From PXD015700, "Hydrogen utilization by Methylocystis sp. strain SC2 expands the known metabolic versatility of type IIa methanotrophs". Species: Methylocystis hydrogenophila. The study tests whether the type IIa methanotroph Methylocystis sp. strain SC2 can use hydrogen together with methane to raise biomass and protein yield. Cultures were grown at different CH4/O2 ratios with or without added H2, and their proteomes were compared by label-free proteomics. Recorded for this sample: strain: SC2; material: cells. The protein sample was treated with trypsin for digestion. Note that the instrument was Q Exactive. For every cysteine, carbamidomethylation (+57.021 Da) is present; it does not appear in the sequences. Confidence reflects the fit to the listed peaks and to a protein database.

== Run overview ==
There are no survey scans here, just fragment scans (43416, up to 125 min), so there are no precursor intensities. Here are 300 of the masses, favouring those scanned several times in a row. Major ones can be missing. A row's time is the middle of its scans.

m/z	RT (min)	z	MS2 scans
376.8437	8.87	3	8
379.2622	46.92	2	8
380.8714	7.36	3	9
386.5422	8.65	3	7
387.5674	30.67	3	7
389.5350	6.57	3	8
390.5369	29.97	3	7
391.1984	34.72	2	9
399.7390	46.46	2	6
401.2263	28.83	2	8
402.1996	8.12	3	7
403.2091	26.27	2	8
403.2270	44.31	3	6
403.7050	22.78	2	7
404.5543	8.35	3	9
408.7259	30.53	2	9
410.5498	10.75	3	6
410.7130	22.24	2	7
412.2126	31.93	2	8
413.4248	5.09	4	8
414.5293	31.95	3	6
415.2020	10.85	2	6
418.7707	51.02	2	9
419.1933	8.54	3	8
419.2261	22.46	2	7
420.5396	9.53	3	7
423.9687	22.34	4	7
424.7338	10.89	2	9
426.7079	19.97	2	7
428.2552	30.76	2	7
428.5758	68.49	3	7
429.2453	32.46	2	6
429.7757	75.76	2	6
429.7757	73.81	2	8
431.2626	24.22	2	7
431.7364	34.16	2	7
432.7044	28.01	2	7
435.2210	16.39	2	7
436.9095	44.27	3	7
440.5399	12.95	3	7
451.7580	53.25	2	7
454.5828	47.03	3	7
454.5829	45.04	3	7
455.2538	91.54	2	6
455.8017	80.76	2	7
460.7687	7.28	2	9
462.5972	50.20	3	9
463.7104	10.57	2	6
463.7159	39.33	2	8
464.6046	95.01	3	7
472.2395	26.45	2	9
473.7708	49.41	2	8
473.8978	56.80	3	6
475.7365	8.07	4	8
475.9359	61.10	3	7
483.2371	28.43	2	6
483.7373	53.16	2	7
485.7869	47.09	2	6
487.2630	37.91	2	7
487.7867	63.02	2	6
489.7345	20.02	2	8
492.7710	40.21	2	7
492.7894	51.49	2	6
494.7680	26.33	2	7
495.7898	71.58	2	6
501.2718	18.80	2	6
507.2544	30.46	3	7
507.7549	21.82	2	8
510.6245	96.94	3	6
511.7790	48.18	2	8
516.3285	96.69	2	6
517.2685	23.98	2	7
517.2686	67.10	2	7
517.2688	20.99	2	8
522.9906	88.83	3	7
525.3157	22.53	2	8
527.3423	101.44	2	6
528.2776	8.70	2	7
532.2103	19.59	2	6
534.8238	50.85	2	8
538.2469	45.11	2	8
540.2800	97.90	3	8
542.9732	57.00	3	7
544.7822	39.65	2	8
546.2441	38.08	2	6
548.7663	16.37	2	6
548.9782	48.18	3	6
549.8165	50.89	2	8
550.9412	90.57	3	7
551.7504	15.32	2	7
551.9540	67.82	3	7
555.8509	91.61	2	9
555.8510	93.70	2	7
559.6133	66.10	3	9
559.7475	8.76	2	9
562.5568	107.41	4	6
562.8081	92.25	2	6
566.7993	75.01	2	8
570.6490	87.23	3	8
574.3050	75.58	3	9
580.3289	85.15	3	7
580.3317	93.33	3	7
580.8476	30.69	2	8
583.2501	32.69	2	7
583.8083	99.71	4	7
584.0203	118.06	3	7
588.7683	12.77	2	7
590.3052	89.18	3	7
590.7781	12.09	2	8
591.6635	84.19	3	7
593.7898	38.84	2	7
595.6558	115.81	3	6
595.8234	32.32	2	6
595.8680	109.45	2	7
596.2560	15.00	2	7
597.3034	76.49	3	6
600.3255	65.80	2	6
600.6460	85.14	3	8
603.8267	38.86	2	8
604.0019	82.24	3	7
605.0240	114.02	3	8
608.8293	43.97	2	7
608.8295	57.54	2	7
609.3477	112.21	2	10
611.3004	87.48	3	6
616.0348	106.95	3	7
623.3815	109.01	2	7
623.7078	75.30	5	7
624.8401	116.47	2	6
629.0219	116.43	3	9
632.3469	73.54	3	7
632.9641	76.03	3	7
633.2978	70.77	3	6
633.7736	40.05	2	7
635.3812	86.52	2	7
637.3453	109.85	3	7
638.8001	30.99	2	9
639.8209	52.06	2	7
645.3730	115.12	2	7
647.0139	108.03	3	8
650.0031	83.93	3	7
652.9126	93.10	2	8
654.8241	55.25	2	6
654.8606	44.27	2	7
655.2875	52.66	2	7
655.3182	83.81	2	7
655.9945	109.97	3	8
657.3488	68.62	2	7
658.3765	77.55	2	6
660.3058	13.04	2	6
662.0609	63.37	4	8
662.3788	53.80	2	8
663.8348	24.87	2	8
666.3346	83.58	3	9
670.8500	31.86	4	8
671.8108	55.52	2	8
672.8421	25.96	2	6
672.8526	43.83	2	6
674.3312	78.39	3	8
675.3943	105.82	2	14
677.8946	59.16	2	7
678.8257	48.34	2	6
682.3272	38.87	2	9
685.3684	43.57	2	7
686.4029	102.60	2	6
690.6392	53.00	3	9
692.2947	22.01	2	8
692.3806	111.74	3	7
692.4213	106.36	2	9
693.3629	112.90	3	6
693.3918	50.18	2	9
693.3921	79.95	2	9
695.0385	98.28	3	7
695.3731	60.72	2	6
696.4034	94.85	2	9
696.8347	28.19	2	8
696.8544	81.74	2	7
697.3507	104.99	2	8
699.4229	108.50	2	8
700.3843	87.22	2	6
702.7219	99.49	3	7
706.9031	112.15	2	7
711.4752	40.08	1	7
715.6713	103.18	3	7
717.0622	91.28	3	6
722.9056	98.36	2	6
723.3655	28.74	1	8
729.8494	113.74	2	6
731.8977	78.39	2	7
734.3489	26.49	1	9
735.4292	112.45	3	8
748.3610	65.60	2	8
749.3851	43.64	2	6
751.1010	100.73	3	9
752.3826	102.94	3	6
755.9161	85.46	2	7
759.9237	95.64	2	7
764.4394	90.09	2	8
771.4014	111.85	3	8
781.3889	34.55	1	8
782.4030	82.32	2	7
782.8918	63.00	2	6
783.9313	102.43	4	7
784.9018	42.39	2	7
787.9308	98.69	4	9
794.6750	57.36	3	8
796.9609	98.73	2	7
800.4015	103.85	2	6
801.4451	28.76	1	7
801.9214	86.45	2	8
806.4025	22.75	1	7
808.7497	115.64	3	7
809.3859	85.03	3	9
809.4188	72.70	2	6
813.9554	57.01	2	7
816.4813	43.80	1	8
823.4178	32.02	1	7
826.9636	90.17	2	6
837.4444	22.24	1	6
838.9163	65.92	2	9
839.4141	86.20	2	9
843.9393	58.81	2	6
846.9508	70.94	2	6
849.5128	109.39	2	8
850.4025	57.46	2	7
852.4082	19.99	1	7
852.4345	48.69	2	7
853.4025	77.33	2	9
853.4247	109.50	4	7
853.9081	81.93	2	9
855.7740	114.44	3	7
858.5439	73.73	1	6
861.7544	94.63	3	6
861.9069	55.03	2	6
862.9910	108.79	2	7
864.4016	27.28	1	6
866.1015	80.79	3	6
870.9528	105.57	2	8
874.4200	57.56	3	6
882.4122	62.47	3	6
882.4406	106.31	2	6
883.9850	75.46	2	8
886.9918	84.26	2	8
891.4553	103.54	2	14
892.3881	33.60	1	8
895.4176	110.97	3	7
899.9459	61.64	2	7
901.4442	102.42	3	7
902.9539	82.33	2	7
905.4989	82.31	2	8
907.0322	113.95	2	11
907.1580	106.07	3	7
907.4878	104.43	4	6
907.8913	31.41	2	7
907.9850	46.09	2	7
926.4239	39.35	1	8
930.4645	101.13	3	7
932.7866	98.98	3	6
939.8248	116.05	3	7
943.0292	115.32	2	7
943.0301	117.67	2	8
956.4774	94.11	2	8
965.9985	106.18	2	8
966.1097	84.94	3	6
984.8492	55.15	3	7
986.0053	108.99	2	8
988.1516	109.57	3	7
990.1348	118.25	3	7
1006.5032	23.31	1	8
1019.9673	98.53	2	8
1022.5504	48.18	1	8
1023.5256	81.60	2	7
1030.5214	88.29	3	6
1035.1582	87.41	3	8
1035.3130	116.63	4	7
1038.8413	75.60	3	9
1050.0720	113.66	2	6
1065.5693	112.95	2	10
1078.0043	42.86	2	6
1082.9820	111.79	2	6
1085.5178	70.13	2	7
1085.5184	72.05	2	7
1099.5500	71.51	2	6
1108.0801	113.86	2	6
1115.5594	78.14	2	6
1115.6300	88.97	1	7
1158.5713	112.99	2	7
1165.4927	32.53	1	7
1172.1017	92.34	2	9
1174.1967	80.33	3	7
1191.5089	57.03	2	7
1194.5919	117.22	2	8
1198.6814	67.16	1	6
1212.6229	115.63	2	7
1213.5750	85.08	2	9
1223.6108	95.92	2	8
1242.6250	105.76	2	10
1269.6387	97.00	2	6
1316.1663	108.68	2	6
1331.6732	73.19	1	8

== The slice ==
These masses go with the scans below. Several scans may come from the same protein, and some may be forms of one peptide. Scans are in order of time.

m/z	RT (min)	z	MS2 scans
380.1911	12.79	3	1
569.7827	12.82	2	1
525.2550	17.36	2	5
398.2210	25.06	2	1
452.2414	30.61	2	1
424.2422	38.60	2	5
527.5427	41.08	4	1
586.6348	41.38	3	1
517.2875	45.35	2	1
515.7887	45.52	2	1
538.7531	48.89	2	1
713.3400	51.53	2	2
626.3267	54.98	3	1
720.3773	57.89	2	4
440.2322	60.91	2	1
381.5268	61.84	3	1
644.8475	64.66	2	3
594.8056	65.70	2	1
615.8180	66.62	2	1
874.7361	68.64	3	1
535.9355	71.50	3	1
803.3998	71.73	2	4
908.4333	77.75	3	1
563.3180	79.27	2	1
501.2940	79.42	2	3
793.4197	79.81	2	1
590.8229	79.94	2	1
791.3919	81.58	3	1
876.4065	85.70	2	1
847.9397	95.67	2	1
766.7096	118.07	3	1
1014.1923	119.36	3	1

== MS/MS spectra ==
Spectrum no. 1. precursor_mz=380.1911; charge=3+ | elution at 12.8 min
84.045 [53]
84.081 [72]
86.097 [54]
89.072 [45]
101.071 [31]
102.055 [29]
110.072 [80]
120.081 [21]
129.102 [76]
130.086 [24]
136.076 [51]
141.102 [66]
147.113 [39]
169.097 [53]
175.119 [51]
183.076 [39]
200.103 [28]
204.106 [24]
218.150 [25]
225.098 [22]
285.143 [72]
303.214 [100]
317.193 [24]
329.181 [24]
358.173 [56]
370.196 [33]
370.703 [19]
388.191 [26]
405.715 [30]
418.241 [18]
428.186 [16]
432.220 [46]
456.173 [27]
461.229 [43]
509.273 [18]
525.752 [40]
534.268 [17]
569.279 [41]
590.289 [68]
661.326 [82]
Identified fragments: y1 (175.119) | y3 (317.193) | y7²⁺ (370.196) | y8²⁺ (405.715) | y10²⁺ (534.268) | b2 (200.103) | y9-H2O²⁺ (461.229) | y10-NH3²⁺ (525.752) | b2-NH3 (183.076) | immonium E-H2O (84.045) | immonium Q (101.071) | immonium E (102.055) | immonium H (110.072)
Sequence: AQEAGVHEAAR
Posterior probability: 99%
From: Cobalamin biosynthesis protein CbiG (EHO51_03260, A0A3G8M403, Methylocystis rosea)

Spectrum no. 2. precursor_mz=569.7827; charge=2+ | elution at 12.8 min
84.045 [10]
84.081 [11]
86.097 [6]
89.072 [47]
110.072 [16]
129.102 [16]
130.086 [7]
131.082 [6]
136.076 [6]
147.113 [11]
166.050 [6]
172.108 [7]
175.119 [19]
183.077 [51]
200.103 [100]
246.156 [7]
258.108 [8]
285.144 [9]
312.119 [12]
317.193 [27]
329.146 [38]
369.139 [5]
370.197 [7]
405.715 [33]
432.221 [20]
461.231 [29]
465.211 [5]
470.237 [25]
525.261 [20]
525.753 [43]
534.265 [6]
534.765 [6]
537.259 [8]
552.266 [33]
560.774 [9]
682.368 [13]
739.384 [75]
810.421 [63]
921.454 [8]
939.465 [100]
Same neutral mass as scan 1, at another charge and at about the same time. Recurring here: that scan's b2, y1, y3, y7²⁺, y8²⁺ and y10²⁺.
Identified fragments: y1 (175.119) | y2 (246.156) | y3 (317.193) | y6 (682.368) | y7 (739.384) | y7²⁺ (370.197) | y8 (810.421) | y8²⁺ (405.715) | y9 (939.465) | y9²⁺ (470.237) | y10²⁺ (534.265) | b2 (200.103) | b3 (329.146) | y9-H2O (921.454) | y9-H2O²⁺ (461.231) | y10-H2O²⁺ (525.261) | y10-NH3²⁺ (525.753) | b2-NH3 (183.077) | b3-NH3 (312.119) | a2 (172.108) | p-H2O²⁺ (560.774) | int(QE) (258.108) | immonium E-H2O (84.045) | immonium H (110.072) | y10²⁺ isotope (534.765)
Sequence: AQEAGVHEAAR
Posterior probability: 99%
From: Cobalamin biosynthesis protein CbiG (EHO51_03260, A0A3G8M403, Methylocystis rosea)

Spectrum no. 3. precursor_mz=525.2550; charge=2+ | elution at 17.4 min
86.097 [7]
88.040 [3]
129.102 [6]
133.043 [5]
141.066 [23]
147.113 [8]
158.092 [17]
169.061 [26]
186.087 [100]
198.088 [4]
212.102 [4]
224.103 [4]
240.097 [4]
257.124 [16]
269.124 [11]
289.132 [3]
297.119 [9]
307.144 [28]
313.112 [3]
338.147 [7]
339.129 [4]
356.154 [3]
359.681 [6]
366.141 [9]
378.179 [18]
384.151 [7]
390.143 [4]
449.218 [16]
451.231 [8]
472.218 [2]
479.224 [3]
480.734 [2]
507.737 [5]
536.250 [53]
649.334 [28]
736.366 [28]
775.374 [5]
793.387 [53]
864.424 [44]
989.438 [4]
Identified fragments: y1 (147.113) | y2 (307.144) | y3 (378.179) | y4 (449.218) | y5 (536.250) | y6 (649.334) | y7 (736.366) | y8 (793.387) | y9 (864.424) | b2 (186.087) | b3 (257.124) | y1-H2O (129.102) | y2-H2O (289.132) | y7-H2O²⁺ (359.681) | y8-H2O (775.374) | y10-H2O²⁺ (480.734) | b2-NH3 (169.061) | b3-NH3 (240.097) | b4-NH3 (297.119) | b5-NH3 (384.151) | a2 (158.092) | int(SAAC) (390.143) | immonium L/I (86.097) | immonium C(cam) (133.043)
Sequence: ANAGSISAACK
Posterior probability: 99%
From: Cysteine rich repeat-containing protein (EHO51_12245, A0A3G8M9F0, Methylocystis rosea)

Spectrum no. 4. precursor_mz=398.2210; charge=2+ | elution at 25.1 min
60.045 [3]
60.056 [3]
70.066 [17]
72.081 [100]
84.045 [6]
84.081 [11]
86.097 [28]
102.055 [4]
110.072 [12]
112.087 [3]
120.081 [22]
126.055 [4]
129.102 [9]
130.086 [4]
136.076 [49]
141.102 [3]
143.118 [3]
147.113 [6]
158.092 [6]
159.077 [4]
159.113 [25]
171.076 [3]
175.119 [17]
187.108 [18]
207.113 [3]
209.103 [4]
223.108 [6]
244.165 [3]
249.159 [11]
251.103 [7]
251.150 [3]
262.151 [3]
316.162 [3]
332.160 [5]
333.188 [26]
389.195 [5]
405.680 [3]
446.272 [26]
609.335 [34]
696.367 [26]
Identified fragments: y1 (175.119) | y2 (262.151) | y3 (333.188) | y4 (446.272) | y5 (609.335) | y6 (696.367) | b2 (187.108) | y1-NH3 (158.092) | y3-NH3 (316.162) | b3-H2O (332.160) | a2 (159.113) | int(AS) (159.077) | int(SY-CO) (223.108) | int(SY) (251.103) | immonium S (60.045) | immonium V (72.081) | immonium L/I (86.097) | immonium R-NH3 (112.087) | immonium Y (136.076)
Sequence: VSYIASR
Posterior probability: 99%
From: HlyD family efflux transporter periplasmic adaptor subunit (EHO51_09245, A0A3G8M4K4, Methylocystis rosea)

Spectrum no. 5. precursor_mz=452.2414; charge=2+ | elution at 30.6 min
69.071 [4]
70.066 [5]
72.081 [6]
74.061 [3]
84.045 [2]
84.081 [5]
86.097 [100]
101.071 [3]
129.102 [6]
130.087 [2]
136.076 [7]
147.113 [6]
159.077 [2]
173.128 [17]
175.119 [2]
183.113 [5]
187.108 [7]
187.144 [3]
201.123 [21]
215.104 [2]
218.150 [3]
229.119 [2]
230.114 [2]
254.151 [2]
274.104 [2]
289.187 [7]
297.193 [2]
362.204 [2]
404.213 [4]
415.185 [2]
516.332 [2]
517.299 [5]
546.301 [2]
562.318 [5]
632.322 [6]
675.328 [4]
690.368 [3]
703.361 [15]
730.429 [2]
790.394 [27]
Identified fragments: y1 (147.113) | y2 (218.150) | y3 (289.187) | y4 (404.213) | y5 (517.299) | y6 (632.322) | y7 (703.361) | y8 (790.394) | b2 (201.123) | y1-H2O (129.102) | y1-NH3 (130.087) | b2-H2O (183.113) | b3-H2O (254.151) | a2 (173.128) | int(SA) (159.077) | int(DI) (229.119) | int(SAD) (274.104) | int(ADID) (415.185) | immonium K-NH3 (84.081) | immonium L/I (86.097)
Sequence: ISADIDAAK
Posterior probability: 99%
From: Plasmid partitioning protein RepB (repB, A0ABX6ENK9, Methylocystis rosea)

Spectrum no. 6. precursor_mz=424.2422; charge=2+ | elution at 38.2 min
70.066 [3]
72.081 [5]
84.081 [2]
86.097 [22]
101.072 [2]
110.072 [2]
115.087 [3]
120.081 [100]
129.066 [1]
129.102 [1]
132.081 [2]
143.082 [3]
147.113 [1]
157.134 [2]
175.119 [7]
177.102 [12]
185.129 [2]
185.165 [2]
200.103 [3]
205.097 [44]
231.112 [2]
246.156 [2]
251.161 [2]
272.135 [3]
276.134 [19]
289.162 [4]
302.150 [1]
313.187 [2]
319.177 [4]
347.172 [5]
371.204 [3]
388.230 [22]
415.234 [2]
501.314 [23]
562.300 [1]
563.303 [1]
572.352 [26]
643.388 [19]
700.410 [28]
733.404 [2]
Identified fragments: y1 (175.119) | y2 (289.162) | y3 (388.230) | y4 (501.314) | y4²⁺ (251.161) | y5 (572.352) | y6 (643.388) | y7 (700.410) | b2 (205.097) | b3 (276.134) | b4 (347.172) | y2-NH3 (272.135) | y3-NH3 (371.204) | a2 (177.102) | a4 (319.177) | p-H2O²⁺ (415.234) | int(GA-CO) (101.072) | int(AA-CO) (115.087) | int(GA) (129.066) | int(AA) (143.082) | int(AI-CO) (157.134) | int(AI) (185.129) | int(GAA) (200.103) | int(GAAI) (313.187) | immonium V (72.081) | immonium L/I (86.097) | immonium F (120.081)
Sequence: FGAAIVNR
Posterior probability: 99%
From: CoxF (EHO51_02930, A0A3G8MBB9, Methylocystis rosea)

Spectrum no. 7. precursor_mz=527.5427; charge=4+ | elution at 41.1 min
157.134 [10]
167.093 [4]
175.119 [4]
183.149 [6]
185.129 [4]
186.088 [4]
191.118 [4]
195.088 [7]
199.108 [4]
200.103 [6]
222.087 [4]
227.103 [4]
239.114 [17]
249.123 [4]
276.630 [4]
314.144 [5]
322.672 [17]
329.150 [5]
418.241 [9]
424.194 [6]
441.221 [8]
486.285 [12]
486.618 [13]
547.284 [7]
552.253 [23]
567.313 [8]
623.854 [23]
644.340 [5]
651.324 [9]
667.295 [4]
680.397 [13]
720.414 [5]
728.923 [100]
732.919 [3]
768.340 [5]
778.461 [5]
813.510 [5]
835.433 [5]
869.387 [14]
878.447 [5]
Identified fragments: y1 (175.119) | y4 (418.241) | y5 (547.284) | y6 (644.340) | y6²⁺ (322.672) | y8 (878.447) | y10²⁺ (567.313) | y11²⁺ (623.854) | y12²⁺ (680.397) | y13²⁺ (728.923) | y13³⁺ (486.285) | y14²⁺ (778.461) | b2 (239.114) | b4 (424.194) | b5 (552.253) | b5²⁺ (276.630) | b6 (651.324) | y13-NH3²⁺ (720.414) | int(HG-CO) (167.093) | int(GQ) (186.088) | int(HG) (195.088) | int(PE-CO) (199.108) | int(PE) (227.103) | int(GQQ) (314.144) | y13³⁺ isotope (486.618)
Sequence: THGQQVPILVRPHPEVSGR
Posterior probability: 99%
From: Plasmid partitioning protein RepB (repB, A0ABX6ENK9, Methylocystis rosea)

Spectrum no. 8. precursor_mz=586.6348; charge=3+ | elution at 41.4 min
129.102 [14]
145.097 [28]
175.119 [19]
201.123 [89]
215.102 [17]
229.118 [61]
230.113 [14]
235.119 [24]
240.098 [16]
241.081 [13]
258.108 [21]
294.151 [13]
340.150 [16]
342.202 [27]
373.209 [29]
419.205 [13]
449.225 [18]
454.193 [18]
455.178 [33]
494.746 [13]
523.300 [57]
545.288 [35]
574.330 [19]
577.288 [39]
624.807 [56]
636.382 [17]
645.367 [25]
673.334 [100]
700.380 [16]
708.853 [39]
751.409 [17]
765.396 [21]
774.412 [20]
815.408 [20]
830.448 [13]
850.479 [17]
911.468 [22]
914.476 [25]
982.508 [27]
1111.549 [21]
Identified fragments: y1 (175.119) | y6 (574.330) | y7 (645.367) | y8 (774.412) | y9 (911.468) | y10 (982.508) | y11 (1111.549) | y12²⁺ (624.807) | y13²⁺ (673.334) | y14²⁺ (708.853) | y15²⁺ (765.396) | b2 (229.118) | b3 (342.202) | a2 (201.123) | int(AAS) (230.113) | int(PH) (235.119)
Sequence: DLIAPHEAHEAAASVAR
Posterior probability: 99%
From: 5-formyltetrahydrofolate cyclo-ligase (F7D13_02100, A0ABX6EE26, Methylocystis rosea)
Another precursor seems to contribute: QEVDLPAPM(ox)R, 2+, precursor 586.29. Ions: b2 (258.108) | y3 (419.205) | y6 (700.380) | y7 (815.408) | y8 (914.476)

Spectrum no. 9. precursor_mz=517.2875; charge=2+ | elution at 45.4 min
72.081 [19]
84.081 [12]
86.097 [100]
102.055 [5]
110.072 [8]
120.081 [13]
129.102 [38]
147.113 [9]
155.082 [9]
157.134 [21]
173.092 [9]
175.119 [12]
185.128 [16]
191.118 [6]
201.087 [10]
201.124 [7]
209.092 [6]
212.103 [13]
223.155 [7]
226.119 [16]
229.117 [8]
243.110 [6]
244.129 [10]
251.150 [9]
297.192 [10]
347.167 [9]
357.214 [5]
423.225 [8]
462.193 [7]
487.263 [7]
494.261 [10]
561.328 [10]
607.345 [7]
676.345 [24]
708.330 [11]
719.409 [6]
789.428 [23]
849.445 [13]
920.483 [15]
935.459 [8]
Identified fragments: y1 (147.113) | y3 (423.225) | y4 (494.261) | y5 (607.345) | y7 (849.445) | y8 (920.483) | b2 (185.128) | y1-H2O (129.102) | a2 (157.134) | immonium K-NH3 (84.081) | immonium L/I (86.097) | immonium E (102.055) | immonium F (120.081)
Sequence: IANQLAFEK
Posterior probability: 99%
From: DNA-binding response regulator (EHO51_09005, A0A3G8M4K9, Methylocystis rosea)

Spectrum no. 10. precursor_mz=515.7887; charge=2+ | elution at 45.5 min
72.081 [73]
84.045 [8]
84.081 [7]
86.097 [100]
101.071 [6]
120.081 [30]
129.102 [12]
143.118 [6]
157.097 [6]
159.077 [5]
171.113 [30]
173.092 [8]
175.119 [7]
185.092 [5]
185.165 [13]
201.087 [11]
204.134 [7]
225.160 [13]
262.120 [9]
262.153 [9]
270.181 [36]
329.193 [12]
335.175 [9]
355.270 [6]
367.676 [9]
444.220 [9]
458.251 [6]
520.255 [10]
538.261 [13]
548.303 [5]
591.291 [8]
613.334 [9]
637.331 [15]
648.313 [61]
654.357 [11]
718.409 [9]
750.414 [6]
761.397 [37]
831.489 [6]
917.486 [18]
Identified fragments: y2 (204.134) | y3 (335.175) | y5 (520.255) | y6 (591.291) | y7 (648.313) | y8 (761.397) | y10 (917.486) | b2 (171.113) | b3 (270.181) | y1-H2O (129.102) | a2 (143.118) | int(GV) (157.097) | immonium V (72.081) | immonium Q-NH3 (84.045) | immonium K-NH3 (84.081) | immonium L/I (86.097) | immonium Q (101.071)
Sequence: IGVIGAGQMGK
Posterior probability: 99%
From: 3-hydroxybutyryl-CoA dehydrogenase (F7D13_09240, A0ABX6EIE6, Methylocystis rosea)

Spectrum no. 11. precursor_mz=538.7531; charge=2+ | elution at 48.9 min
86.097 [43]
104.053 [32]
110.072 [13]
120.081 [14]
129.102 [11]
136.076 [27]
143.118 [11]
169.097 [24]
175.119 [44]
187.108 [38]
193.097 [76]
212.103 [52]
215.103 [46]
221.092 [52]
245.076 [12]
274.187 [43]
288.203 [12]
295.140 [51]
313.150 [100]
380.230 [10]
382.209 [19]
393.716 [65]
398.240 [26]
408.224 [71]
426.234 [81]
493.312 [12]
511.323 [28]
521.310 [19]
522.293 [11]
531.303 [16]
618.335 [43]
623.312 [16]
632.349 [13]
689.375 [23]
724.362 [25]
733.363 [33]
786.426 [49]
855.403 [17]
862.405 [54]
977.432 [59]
Identified fragments: y1 (175.119) | y2 (288.203) | y4 (531.303) | y5 (618.335) | y6 (733.363) | y7 (862.405) | y8 (977.432) | b2 (215.103) | a2 (187.108) | immonium L/I (86.097)
Sequence: VDEDSGWLR
Posterior probability: 99%
From: Plasmid partitioning protein RepB (repB, A0ABX6ENK9, Methylocystis rosea)

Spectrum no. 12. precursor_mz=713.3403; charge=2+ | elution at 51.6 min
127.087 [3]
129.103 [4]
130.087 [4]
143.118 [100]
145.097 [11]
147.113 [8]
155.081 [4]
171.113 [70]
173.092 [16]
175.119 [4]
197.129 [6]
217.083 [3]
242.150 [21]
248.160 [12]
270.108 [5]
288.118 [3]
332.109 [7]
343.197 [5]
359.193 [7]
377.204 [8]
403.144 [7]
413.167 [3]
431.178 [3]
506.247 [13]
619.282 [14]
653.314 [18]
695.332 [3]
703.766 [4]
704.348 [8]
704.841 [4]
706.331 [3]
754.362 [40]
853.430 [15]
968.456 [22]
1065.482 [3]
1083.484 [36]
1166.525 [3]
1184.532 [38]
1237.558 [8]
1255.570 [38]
Identified fragments: y1 (147.113) | y2 (248.160) | y3 (377.204) | y4 (506.247) | y5 (653.314) | y6 (754.362) | y7 (853.430) | y8 (968.456) | y9 (1083.484) | y10 (1184.532) | y11 (1255.570) | b2 (171.113) | b3 (242.150) | b4 (343.197) | y1-H2O (129.103) | y1-NH3 (130.087) | y3-H2O (359.193) | y9-H2O (1065.482) | y10-H2O (1166.525) | y11-H2O (1237.558) | y11-H2O²⁺ (619.282) | a2 (143.118) | int(AT-CO) (145.097) | int(AT-H2O) (155.081) | int(AT) (173.092) | int(TD) (217.083) | int(ATD-H2O) (270.108) | int(ATD) (288.118) | int(TDD) (332.109) | int(ATDD) (403.144) | int(TDDV) (431.178)
Sequence: GIATDDVTFEETK
Posterior probability: 99%
From: 3-hydroxybutyryl-CoA dehydrogenase (F7D13_09240, A0ABX6EIE6, Methylocystis rosea)

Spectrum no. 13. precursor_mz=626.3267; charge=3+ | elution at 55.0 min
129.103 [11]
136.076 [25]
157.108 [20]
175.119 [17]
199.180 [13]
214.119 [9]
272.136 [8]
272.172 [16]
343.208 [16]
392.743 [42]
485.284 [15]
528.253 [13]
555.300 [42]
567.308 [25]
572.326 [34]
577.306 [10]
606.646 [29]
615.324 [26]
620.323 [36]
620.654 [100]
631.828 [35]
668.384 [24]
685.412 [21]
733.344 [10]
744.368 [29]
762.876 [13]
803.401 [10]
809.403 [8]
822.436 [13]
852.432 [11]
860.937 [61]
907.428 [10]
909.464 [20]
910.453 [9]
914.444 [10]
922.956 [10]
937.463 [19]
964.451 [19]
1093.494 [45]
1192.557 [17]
Identified fragments: y1 (175.119) | y2 (272.172) | y5 (572.326) | y6 (685.412) | y6²⁺ (343.208) | y7²⁺ (392.743) | y10²⁺ (567.308) | y11²⁺ (631.828) | y13²⁺ (762.876) | y15²⁺ (860.937) | b5 (615.324) | b6 (744.368) | b7 (907.428) | b8 (964.451) | b9 (1093.494) | b10 (1192.557) | b14²⁺ (803.401) | y1-H2O (157.108) | y5-NH3 (555.300) | y6-NH3 (668.384) | p-H2O³⁺ (620.323) | p-NH3³⁺ (620.654) | immonium Y (136.076)
Sequence: RPVFDEYGEVIGSRPR
Posterior probability: 99%
From: Lectin-like protein BA14k (LMG27198_34850, A0A9W6LTC3, Methylocystis echinoides)

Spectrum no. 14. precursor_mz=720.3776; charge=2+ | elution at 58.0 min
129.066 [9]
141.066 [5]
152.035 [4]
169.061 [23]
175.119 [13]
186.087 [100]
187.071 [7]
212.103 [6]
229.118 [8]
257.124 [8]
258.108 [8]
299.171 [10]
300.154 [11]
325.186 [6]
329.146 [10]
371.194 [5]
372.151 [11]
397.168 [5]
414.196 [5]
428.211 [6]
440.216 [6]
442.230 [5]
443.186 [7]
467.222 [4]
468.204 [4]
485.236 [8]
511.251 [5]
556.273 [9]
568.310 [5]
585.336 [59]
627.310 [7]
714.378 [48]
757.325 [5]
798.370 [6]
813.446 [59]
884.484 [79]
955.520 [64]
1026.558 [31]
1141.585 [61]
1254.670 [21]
Identified fragments: y1 (175.119) | y5 (585.336) | y6 (714.378) | y7 (813.446) | y8 (884.484) | y9 (955.520) | y10 (1026.558) | y11 (1141.585) | y12 (1254.670) | b2 (186.087) | b3 (299.171) | b4 (414.196) | b5 (485.236) | b6 (556.273) | b7 (627.310) | y5-NH3 (568.310) | b2-NH3 (169.061) | b4-NH3 (397.168) | b5-H2O (467.222) | b5-NH3 (468.204) | int(DA) (187.071) | int(ID) (229.118) | int(DAA) (258.108) | int(IDA) (300.154) | int(DAAA) (329.146) | int(IDAA) (371.194) | int(QIDA) (428.211)
Sequence: GQIDAAAVEPALER
Posterior probability: 99%
From: 3-hydroxybutyryl-CoA dehydrogenase (F7D13_09240, A0ABX6EIE6, Methylocystis rosea)

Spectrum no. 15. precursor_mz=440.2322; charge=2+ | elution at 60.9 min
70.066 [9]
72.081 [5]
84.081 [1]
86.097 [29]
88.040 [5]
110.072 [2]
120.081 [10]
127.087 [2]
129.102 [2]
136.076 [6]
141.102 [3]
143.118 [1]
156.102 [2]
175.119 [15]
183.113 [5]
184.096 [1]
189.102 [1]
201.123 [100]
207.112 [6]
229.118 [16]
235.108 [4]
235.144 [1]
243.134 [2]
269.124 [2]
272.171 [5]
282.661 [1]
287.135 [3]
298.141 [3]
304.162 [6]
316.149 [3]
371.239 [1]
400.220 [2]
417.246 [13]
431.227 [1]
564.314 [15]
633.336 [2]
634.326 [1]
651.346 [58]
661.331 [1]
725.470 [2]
Identified fragments: y1 (175.119) | y2 (304.162) | y3 (417.246) | y4 (564.314) | y4²⁺ (282.661) | y5 (651.346) | b2 (229.118) | b3 (316.149) | y2-NH3 (287.135) | y3-NH3 (400.220) | y5-H2O (633.336) | y5-NH3 (634.326) | b3-H2O (298.141) | a1 (88.040) | a2 (201.123) | p-H2O²⁺ (431.227) | int(SF-CO) (207.112) | int(SF) (235.108) | int(IE) (243.134) | immonium L/I (86.097) | immonium F (120.081)
Sequence: DLSFIER
Posterior probability: 99%
From: Plasmid partitioning protein RepB (repB, A0ABX6ENK9, Methylocystis rosea)

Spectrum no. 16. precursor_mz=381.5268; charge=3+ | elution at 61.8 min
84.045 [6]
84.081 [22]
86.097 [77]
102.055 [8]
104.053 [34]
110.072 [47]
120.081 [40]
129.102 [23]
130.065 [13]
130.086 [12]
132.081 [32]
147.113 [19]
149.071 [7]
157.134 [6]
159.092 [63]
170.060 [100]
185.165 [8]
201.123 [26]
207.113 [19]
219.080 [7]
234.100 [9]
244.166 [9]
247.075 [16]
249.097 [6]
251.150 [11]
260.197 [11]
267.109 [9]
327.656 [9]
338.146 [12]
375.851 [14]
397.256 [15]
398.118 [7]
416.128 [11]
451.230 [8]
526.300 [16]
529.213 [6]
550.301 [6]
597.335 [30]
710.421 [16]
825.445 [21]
Identified fragments: y1 (147.113) | y2 (260.197) | y3 (397.256) | y4 (526.300) | y5 (597.335) | y6 (710.421) | y7 (825.445) | y1-H2O (129.102) | y1-NH3 (130.086) | p-NH3³⁺ (375.851) | int(MD-CO) (219.080) | int(MD) (247.075) | int(EH-H2O) (249.097) | int(HL) (251.150) | int(EH) (267.109) | int(AEH) (338.146) | int(LAEH) (451.230) | immonium E-H2O (84.045) | immonium K-NH3 (84.081) | immonium L/I (86.097) | immonium E (102.055) | immonium M (104.053) | immonium H (110.072) | immonium W (159.092)
Sequence: WMDLAEHLK
Posterior probability: 99%
From: Plasmid partitioning protein RepB (repB, A0ABX6ENK9, Methylocystis rosea)

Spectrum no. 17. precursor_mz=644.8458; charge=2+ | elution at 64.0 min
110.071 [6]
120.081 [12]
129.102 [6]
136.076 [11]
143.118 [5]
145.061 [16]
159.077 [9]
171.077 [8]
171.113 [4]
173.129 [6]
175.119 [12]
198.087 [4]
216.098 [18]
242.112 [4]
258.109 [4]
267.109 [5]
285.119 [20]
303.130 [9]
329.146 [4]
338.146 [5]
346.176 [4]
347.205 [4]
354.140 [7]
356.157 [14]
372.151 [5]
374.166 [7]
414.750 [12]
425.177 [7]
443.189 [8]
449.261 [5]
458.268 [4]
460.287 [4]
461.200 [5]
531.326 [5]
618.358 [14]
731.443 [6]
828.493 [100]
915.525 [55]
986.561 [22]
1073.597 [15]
Identified fragments: none
Sequence: not identified

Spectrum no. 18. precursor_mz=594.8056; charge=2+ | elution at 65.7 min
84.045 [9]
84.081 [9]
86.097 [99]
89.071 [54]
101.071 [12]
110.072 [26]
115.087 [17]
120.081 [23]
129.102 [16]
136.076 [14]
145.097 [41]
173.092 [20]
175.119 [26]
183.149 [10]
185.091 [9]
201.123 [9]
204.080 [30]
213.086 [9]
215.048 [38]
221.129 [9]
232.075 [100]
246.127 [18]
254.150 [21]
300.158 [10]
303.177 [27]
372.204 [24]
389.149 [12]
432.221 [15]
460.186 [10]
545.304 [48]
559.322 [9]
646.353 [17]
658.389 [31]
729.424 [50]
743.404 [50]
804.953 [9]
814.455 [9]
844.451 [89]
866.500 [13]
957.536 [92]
Identified fragments: y1 (175.119) | y2 (303.177) | y3 (432.221) | y4 (545.304) | y5 (658.389) | y6 (729.424) | y7 (844.451) | y8 (957.536) | b2 (232.075) | b4 (460.186) | a2 (204.080) | int(LDA) (300.158) | int(CLD) (389.149) | immonium E-H2O (84.045) | immonium L/I (86.097) | immonium Q (101.071)
Sequence: ACLDAILEQR
Posterior probability: 65%
Could also be: ACLDALLEQR (prob. 35%)
From: EAL domain-containing protein (F7D13_13925, A0ABX6EJT6, Methylocystis rosea)

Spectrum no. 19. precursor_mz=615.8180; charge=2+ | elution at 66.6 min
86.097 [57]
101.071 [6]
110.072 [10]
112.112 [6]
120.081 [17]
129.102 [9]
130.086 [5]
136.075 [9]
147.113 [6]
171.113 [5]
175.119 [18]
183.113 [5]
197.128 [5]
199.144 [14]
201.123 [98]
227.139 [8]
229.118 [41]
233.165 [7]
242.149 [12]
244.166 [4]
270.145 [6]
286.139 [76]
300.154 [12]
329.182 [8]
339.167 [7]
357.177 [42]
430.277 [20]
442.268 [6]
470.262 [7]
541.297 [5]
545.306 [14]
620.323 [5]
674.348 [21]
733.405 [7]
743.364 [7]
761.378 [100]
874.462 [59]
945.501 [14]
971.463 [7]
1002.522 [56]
Identified fragments: y1 (175.119) | y4 (430.277) | y5 (545.306) | y6 (674.348) | y7 (761.378) | y8 (874.462) | y9 (945.501) | y10 (1002.522) | b2 (229.118) | b3 (286.139) | b4 (357.177) | b5 (470.262) | y7-H2O (743.364) | b4-H2O (339.167) | a2 (201.123) | a4 (329.182) | a5 (442.268) | int(LG) (171.113) | int(LGA) (242.149) | int(DAL) (300.154) | immonium L/I (86.097)
Sequence: DLGALSEDALAR
Posterior probability: 99%
From: ABC transporter ATP-binding protein (F7D13_00135, A0ABX6EDF1, Methylocystis rosea)

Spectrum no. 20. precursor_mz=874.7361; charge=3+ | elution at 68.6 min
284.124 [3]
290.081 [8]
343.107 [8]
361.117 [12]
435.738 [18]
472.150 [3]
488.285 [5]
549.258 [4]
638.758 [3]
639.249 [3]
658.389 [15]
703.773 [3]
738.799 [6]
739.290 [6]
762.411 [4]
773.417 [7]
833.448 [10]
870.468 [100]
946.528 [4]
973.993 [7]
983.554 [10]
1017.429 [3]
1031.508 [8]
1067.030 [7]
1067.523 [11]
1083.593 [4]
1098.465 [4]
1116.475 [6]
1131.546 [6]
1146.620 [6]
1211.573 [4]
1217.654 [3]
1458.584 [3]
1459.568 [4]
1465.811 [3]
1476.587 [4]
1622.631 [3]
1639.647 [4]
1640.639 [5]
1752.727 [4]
Identified fragments: none
Sequence: unidentified

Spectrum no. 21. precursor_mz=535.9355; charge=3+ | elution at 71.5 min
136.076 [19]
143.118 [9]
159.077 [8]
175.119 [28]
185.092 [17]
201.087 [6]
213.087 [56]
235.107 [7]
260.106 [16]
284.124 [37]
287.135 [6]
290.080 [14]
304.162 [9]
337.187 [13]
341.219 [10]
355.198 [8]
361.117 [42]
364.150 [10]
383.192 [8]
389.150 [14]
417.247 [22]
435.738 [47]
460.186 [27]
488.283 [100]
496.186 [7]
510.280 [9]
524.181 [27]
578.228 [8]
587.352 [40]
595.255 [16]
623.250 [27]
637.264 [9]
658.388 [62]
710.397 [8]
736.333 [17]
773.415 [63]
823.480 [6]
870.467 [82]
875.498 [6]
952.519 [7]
Identified fragments: y1 (175.119) | y2 (304.162) | y3 (417.247) | y4 (488.283) | y5 (587.352) | y6 (658.388) | y7 (773.415) | y8 (870.467) | y8²⁺ (435.738) | b2 (260.106) | b3 (389.150) | b4 (460.186) | b5 (623.250) | b6 (736.333) | y2-NH3 (287.135) | a5 (595.255) | int(PD-CO) (185.092) | int(EA) (201.087) | int(PD) (213.087) | int(AY) (235.107) | int(PDA) (284.124) | int(CE) (290.080) | int(CEA) (361.117) | int(EAY) (364.150) | int(PDAV) (383.192) | int(CEAY) (524.181) | immonium Y (136.076)
Sequence: VCEAYIPDAVAIER
Posterior probability: 99%
From: Cysteine rich repeat-containing protein (EHO51_12245, A0A3G8M9F0, Methylocystis rosea)
Another precursor seems to contribute: DAGAEIVEISLPHTR, 3+, precursor 536.62. Ions: y4 (510.280) | y6 (710.397) | y7 (823.480) | y8 (952.519)

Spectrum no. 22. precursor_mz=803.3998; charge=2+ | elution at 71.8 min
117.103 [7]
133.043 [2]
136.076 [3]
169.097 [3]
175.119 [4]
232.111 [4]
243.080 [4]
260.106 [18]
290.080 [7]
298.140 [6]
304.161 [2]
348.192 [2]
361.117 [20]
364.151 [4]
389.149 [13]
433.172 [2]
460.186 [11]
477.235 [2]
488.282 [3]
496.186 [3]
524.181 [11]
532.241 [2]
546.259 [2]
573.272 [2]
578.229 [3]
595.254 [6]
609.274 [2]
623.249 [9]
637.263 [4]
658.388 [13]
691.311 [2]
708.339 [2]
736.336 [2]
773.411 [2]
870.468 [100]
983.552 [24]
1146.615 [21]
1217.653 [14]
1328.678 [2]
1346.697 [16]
Same neutral mass as scan 21, in a different charge state and at about the same time. Recurring here: scan 21's b5, b6, y1, y2, y4, y6, y7 and y8.
Identified fragments: y1 (175.119) | y2 (304.161) | y4 (488.282) | y6 (658.388) | y7 (773.411) | y8 (870.468) | y9 (983.552) | y10 (1146.615) | y11 (1217.653) | y12 (1346.697) | b2 (260.106) | b3 (389.149) | b4 (460.186) | b5 (623.249) | b6 (736.336) | y12-H2O (1328.678) | a2 (232.111) | a5 (595.254) | a6 (708.339) | int(CE) (290.080) | int(AYI) (348.192) | int(CEA) (361.117) | int(EAY) (364.151) | int(EAYI) (477.235) | int(CEAY) (524.181) | immonium C(cam) (133.043) | immonium Y (136.076)
Sequence: VCEAYIPDAVAIER
Posterior probability: 99%
From: Cysteine rich repeat-containing protein (EHO51_12245, A0A3G8M9F0, Methylocystis rosea)

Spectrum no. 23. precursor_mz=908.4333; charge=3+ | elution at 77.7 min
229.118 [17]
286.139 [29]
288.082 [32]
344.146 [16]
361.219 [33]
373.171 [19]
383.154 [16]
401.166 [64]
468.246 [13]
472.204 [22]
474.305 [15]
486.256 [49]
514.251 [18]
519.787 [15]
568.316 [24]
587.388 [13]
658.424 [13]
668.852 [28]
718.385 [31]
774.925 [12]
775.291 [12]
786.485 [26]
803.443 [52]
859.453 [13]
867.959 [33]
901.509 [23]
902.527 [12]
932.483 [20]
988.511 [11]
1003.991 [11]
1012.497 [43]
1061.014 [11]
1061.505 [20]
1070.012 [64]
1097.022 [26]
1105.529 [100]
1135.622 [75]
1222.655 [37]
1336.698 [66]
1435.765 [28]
Identified fragments: none
Sequence: none found

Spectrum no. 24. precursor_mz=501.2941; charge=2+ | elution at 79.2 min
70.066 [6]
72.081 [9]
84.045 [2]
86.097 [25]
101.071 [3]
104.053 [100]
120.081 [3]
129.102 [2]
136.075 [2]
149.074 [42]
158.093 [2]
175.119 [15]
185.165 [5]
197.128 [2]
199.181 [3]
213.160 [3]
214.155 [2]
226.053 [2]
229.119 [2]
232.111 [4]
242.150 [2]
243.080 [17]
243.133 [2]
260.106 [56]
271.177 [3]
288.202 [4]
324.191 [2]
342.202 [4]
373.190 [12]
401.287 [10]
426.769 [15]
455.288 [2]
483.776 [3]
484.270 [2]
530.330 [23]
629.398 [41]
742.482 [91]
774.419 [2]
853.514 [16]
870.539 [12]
Identified fragments: y1 (175.119) | y2 (288.202) | y3 (401.287) | y4 (530.330) | y5 (629.398) | y6 (742.482) | y7 (870.539) | b2 (260.106) | b3 (373.190) | y1-NH3 (158.093) | y2-NH3 (271.177) | y7-NH3 (853.514) | y7-H2O²⁺ (426.769) | b2-NH3 (243.080) | a2 (232.111) | int(LV-CO) (185.165) | int(LV) (213.160) | int(QL-CO) (214.155) | int(VE) (229.119) | int(QL) (242.150) | int(EL) (243.133) | int(LVE-H2O) (324.191) | int(LVE) (342.202) | int(LVEL) (455.288) | immonium V (72.081) | immonium E-H2O (84.045) | immonium L/I (86.097) | immonium Q (101.071) | immonium M (104.053)
Sequence: MQLVELIR
Posterior probability: 99%
From: 3-hydroxybutyryl-CoA dehydrogenase (F7D13_09240, A0ABX6EIE6, Methylocystis rosea)

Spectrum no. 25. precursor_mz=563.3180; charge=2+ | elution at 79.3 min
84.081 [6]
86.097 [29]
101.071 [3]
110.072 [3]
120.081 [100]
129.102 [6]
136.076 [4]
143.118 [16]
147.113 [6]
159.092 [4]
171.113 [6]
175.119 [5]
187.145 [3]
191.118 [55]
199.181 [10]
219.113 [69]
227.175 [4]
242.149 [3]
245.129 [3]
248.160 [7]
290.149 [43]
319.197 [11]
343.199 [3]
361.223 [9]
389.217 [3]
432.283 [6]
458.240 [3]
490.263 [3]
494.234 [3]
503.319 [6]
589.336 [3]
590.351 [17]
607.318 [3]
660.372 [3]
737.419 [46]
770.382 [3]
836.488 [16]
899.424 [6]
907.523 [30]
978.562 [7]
Identified fragments: y1 (147.113) | y2 (248.160) | y3 (319.197) | y4 (432.283) | y5 (503.319) | y6 (590.351) | y7 (737.419) | y8 (836.488) | y9 (907.523) | y10 (978.562) | b2 (219.113) | b3 (290.149) | b4 (389.217) | y1-H2O (129.102) | a2 (191.118) | a4 (361.223) | int(AV-CO) (143.118) | int(AV) (171.113) | int(AAV) (242.149) | int(SALA) (343.199) | immonium K-NH3 (84.081) | immonium L/I (86.097) | immonium F (120.081)
Sequence: FAAVFSALATK
Posterior probability: 99%
From: Plasmid partitioning protein RepB (repB, A0ABX6ENK9, Methylocystis rosea)

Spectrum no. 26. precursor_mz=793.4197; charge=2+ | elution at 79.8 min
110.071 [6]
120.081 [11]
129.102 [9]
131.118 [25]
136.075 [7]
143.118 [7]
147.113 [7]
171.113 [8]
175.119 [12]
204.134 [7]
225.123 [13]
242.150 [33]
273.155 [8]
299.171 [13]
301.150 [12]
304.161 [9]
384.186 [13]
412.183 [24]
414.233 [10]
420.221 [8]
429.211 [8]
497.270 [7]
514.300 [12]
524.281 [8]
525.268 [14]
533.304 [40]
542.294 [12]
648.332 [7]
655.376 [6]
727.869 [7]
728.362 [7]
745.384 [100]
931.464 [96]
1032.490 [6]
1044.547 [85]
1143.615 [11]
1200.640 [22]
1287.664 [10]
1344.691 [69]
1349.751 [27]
Identified fragments: y1 (175.119) | y4 (420.221) | y5 (533.304) | y6 (648.332) | y7 (745.384) | y8 (931.464) | y9 (1044.547) | y10 (1143.615) | y11 (1200.640) | y12 (1287.664) | y13 (1344.691) | b2 (242.150) | b3 (299.171) | b6 (542.294) | b7 (655.376) | y7-NH3 (728.362) | y14-H2O²⁺ (727.869) | b2-NH3 (225.123) | b6-H2O (524.281) | b6-NH3 (525.268) | a6 (514.300) | int(LG-CO) (143.118) | int(LG) (171.113) | int(GSGV) (301.150)
Sequence: LQGSGVIWPDLGSTR
Posterior probability: 99%
From: EAL domain-containing protein (F7D13_13925, A0ABX6EJT6, Methylocystis rosea)

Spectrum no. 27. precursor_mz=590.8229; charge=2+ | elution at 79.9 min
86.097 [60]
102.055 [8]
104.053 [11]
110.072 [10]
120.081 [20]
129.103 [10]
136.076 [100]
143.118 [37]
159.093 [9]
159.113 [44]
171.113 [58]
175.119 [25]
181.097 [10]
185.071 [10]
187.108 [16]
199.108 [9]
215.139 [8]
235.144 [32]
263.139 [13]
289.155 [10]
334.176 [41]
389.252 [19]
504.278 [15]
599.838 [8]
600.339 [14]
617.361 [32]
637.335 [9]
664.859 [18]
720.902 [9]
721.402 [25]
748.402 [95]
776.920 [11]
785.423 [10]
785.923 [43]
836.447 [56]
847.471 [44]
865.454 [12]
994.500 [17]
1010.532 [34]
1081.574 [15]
Identified fragments: y1 (175.119) | y3 (389.252) | y4 (504.278) | y5 (617.361) | y6 (748.402) | y7 (847.471) | y8 (1010.532) | y9 (1081.574) | b2 (171.113) | b3 (334.176) | y5-NH3 (600.339) | a2 (143.118) | int(LT) (215.139) | int(YV-CO) (235.144) | int(YV) (263.139) | immonium L/I (86.097) | immonium M (104.053) | immonium Y (136.076)
Sequence: VAYVMLDLTR
Posterior probability: 99%
From: Octanoyltransferase (lipB, A0A9W6GT68, Methylocystis echinoides)

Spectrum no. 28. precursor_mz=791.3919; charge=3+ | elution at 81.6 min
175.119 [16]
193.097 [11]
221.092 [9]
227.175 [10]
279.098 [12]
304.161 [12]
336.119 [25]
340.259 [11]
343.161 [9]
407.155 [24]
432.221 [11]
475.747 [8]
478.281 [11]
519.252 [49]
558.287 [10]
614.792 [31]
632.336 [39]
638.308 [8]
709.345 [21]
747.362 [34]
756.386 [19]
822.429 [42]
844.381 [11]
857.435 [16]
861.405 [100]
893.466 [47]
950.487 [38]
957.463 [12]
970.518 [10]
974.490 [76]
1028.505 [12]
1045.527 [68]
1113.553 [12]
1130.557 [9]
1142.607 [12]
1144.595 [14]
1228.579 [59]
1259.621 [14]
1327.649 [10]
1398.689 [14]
Identified fragments: y1 (175.119) | y2 (304.161) | y3 (432.221) | y4 (519.252) | y5 (632.336) | y6 (747.362) | y7 (861.405) | y8 (974.490) | y9 (1045.527) | y10 (1144.595) | y11 (1259.621) | b5 (478.281) | b6 (638.308) | b7 (709.345) | b8 (822.429) | b9 (893.466) | b10 (950.487) | b10²⁺ (475.747) | b11 (1113.553) | b12 (1228.579) | b12²⁺ (614.792) | b13 (1327.649) | b14 (1398.689) | b15²⁺ (756.386) | y7-NH3 (844.381) | y8-NH3 (957.463) | y9-NH3 (1028.505) | int(GY-CO) (193.097) | int(GY) (221.092) | int(YD) (279.098) | int(GYD) (336.119) | int(LND) (343.161) | int(AGYD) (407.155)
Sequence: GIAHVCALAGYDVALNDISQER
Posterior probability: 99%
From: 3-hydroxybutyryl-CoA dehydrogenase (F7D13_09240, A0ABX6EIE6, Methylocystis rosea)
Another precursor seems to contribute: LILVTAITPTPAGEGK, 2+, precursor 790.97. Ions: b2 (227.175) | b3 (340.259) | y6 (558.287) | y9 (857.435) | y10 (970.518) | y12 (1142.607)

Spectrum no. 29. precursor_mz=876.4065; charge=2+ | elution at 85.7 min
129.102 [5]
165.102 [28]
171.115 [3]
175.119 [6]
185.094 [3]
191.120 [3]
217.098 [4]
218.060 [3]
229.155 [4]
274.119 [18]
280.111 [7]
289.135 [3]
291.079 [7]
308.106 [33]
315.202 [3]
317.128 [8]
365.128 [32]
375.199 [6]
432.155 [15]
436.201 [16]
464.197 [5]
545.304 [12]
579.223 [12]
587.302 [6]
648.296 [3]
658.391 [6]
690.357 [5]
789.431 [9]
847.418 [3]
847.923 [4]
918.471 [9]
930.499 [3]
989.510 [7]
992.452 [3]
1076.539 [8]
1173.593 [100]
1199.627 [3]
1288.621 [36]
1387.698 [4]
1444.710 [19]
Identified fragments: y1 (175.119) | y3 (375.199) | y5 (545.304) | y6 (658.391) | y7 (789.431) | y8 (918.471) | y9 (989.510) | y10 (1076.539) | y11 (1173.593) | y11²⁺ (587.302) | y12 (1288.621) | y13 (1387.698) | y14 (1444.710) | b2 (308.106) | b3 (365.128) | b4 (464.197) | b5 (579.223) | a2 (280.111) | a4 (436.201) | int(LG) (171.115) | int(PS) (185.094) | int(CG) (218.060) | int(CGV) (317.128) | int(CGVD) (432.155)
Sequence: FCGVDPSAEMLGLAER
Posterior probability: 99%
From: Class I SAM-dependent methyltransferase (EHO51_04735, A0A3G8M299, Methylocystis rosea)

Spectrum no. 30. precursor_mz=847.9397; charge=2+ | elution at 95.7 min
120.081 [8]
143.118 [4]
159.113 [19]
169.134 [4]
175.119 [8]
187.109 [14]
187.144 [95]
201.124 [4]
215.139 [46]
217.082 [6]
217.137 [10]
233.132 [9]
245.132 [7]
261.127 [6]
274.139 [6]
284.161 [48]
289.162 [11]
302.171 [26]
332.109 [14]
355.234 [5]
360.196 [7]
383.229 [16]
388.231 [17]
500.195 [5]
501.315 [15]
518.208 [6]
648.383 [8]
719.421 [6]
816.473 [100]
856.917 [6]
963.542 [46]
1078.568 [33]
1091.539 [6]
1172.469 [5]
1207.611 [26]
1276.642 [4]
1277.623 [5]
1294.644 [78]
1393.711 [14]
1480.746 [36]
Identified fragments: y1 (175.119) | y2 (289.162) | y3 (388.231) | y4 (501.315) | y5 (648.383) | y6 (719.421) | y7 (816.473) | y8 (963.542) | y9 (1078.568) | y10 (1207.611) | y11 (1294.644) | y12 (1393.711) | y13 (1480.746) | b2 (215.139) | b3 (302.171) | y11-H2O (1276.642) | y11-NH3 (1277.623) | b3-H2O (284.161) | b4-H2O (383.229) | a2 (187.144) | int(SV-CO) (159.113) | int(SV) (187.109) | int(IS) (201.124) | int(SE) (217.082) | int(SVS) (274.139) | int(SED) (332.109) | immonium F (120.081)
Sequence: TISVSEDFPAFIVNR
Posterior probability: 99%
From: 3-hydroxybutyryl-CoA dehydrogenase (F7D13_09240, A0ABX6EIE6, Methylocystis rosea)

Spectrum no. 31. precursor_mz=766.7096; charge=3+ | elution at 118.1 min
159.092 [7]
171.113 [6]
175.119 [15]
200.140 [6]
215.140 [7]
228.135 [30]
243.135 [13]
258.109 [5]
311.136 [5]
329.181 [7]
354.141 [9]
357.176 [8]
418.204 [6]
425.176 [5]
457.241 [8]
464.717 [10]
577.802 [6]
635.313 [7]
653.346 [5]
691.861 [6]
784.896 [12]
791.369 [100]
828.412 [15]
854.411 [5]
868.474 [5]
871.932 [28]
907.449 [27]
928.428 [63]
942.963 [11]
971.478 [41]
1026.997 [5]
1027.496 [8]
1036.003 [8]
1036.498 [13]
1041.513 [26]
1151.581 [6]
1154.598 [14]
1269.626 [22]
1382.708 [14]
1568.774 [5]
Identified fragments: y1 (175.119) | y3 (418.204) | y6 (791.369) | y7 (928.428) | y7²⁺ (464.717) | y8 (1041.513) | y9 (1154.598) | y9²⁺ (577.802) | y10 (1269.626) | y10²⁺ (635.313) | y11 (1382.708) | y11²⁺ (691.861) | y12 (1568.774) | y12²⁺ (784.896) | y13²⁺ (828.412) | y14²⁺ (871.932) | y15²⁺ (907.449) | y16²⁺ (942.963) | y17²⁺ (971.478) | y18²⁺ (1036.003) | b3 (228.135) | b4 (357.176) | y18-H2O²⁺ (1026.997) | a3 (200.140) | a4 (329.181) | int(GL) (171.113) | int(LE-CO) (215.140) | int(LE) (243.135) | int(EQ) (258.109) | immonium W (159.092) | y18-H2O²⁺ isotope (1027.496) | y18²⁺ isotope (1036.498)
Sequence: GGLEGAASSWLDLLHPFEQDR
Posterior probability: 99%
From: EAL domain-containing protein (F7D13_13925, A0ABX6EJT6, Methylocystis rosea)

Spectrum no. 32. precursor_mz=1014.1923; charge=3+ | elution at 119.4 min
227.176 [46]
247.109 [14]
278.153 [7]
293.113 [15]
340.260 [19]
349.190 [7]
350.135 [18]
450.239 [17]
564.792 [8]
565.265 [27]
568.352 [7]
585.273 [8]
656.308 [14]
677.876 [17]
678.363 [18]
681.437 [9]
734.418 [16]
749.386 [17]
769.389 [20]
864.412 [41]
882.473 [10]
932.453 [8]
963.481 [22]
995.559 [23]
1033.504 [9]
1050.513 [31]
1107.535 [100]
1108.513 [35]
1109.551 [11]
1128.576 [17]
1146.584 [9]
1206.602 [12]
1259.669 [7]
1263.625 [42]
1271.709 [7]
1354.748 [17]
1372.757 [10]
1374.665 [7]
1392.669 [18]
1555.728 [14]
Identified fragments: y2 (278.153) | y3 (349.190) | y4 (450.239) | y5 (565.265) | y7 (749.386) | y8 (864.412) | y9 (963.481) | y10 (1050.513) | y11 (1107.535) | y12 (1206.602) | y13 (1263.625) | y14 (1392.669) | y15 (1555.728) | b2 (227.176) | b3 (340.260) | b5 (568.352) | b6 (681.437) | b9 (995.559) | b11 (1271.709) | b12 (1372.757) | y14-H2O (1374.665) | b12-H2O (1354.748) | int(YE) (293.113) | int(YEG) (350.135) | int(PMINE) (585.273) | int(PMINEA) (656.308)
Sequence: ILLPMINEAIYTLYEGVGSVDAIDTAMK
Posterior probability: 99%
From: 3-hydroxybutyryl-CoA dehydrogenase (F7D13_09240, A0ABX6EIE6, Methylocystis rosea)

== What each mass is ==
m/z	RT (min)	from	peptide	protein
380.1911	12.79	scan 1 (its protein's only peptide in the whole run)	AQEAGVHEAAR	Cobalamin biosynthesis protein CbiG (A0A3G8M403) (rests on one peptide)
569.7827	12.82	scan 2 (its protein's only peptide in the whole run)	AQEAGVHEAAR	Cobalamin biosynthesis protein CbiG (A0A3G8M403) (rests on one peptide)
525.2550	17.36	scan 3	ANAGSISAACK	Cysteine rich repeat-containing protein (A0A3G8M9F0)
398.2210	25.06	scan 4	VSYIASR	HlyD family efflux transporter periplasmic adaptor subunit (A0A3G8M4K4)
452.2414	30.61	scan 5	ISADIDAAK	repB
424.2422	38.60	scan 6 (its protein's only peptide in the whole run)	FGAAIVNR	CoxF (A0A3G8MBB9) (rests on one peptide)
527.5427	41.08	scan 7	THGQQVPILVRPHPEVSGR	repB
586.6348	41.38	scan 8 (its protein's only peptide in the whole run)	DLIAPHEAHEAAASVAR	5-formyltetrahydrofolate cyclo-ligase (A0ABX6EE26) (rests on one peptide)
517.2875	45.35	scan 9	IANQLAFEK	DNA-binding response regulator (A0A3G8M4K9)
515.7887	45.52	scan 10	IGVIGAGQMGK	3-hydroxybutyryl-CoA dehydrogenase (A0ABX6EIE6)
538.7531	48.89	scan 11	VDEDSGWLR	repB
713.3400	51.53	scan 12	GIATDDVTFEETK	3-hydroxybutyryl-CoA dehydrogenase (A0ABX6EIE6)
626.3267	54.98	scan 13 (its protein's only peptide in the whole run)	RPVFDEYGEVIGSRPR	Lectin-like protein BA14k (A0A9W6LTC3) (rests on one peptide)
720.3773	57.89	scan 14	GQIDAAAVEPALER	3-hydroxybutyryl-CoA dehydrogenase (A0ABX6EIE6)
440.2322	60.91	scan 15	DLSFIER	repB
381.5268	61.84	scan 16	WMDLAEHLK	repB
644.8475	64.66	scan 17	unlabelled	-
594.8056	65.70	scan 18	ACLDAILEQR (I or L uncertain)	EAL domain-containing protein (A0ABX6EJT6)
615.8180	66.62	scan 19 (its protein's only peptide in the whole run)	DLGALSEDALAR	ABC transporter ATP-binding protein (A0ABX6EDF1) (rests on one peptide)
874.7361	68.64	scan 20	unlabelled	-
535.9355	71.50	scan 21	VCEAYIPDAVAIER	Cysteine rich repeat-containing protein (A0A3G8M9F0)
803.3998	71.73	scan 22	VCEAYIPDAVAIER	Cysteine rich repeat-containing protein (A0A3G8M9F0)
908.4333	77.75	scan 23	unlabelled	-
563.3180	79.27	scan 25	FAAVFSALATK	repB
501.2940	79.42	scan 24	MQLVELIR	3-hydroxybutyryl-CoA dehydrogenase (A0ABX6EIE6)
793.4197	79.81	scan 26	LQGSGVIWPDLGSTR	EAL domain-containing protein (A0ABX6EJT6)
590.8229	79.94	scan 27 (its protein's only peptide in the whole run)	VAYVMLDLTR	lipB (rests on one peptide)
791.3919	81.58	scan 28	GIAHVCALAGYDVALNDISQER	3-hydroxybutyryl-CoA dehydrogenase (A0ABX6EIE6)
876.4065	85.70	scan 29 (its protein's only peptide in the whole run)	FCGVDPSAEMLGLAER	Class I SAM-dependent methyltransferase (A0A3G8M299) (rests on one peptide)
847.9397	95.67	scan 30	TISVSEDFPAFIVNR	3-hydroxybutyryl-CoA dehydrogenase (A0ABX6EIE6)
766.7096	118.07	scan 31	GGLEGAASSWLDLLHPFEQDR	EAL domain-containing protein (A0ABX6EJT6)
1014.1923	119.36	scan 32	ILLPMINEAIYTLYEGVGSVDAIDTAMK	3-hydroxybutyryl-CoA dehydrogenase (A0ABX6EIE6)

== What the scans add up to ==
- Scans 3, 21 and 22: 2 peptides of Cysteine rich repeat-containing protein (EHO51_12245, A0A3G8M9F0, Methylocystis rosea). These scans cover residues 38-51 and 55-65 of its 80 residues.
- Scans 5, 7, 11, 15, 16 and 25: 6 peptides of Plasmid partitioning protein RepB (repB, A0ABX6ENK9, Methylocystis rosea). These scans cover residues 48-56, 101-119, 164-170, 227-235, 261-271 and 291-299 of its 332 residues.
- Scans 10, 12, 14, 24, 28, 30 and 32: 7 peptides of 3-hydroxybutyryl-CoA dehydrogenase (F7D13_09240, A0ABX6EIE6, Methylocystis rosea). These scans cover residues 8-40, 59-72, 150-170 and 179-221 of its 293 residues.
- Scans 18, 26 and 31: 3 peptides of EAL domain-containing protein (F7D13_13925, A0ABX6EJT6, Methylocystis rosea). These scans cover residues 102-116, 433-453 and 456-465 of its 955 residues.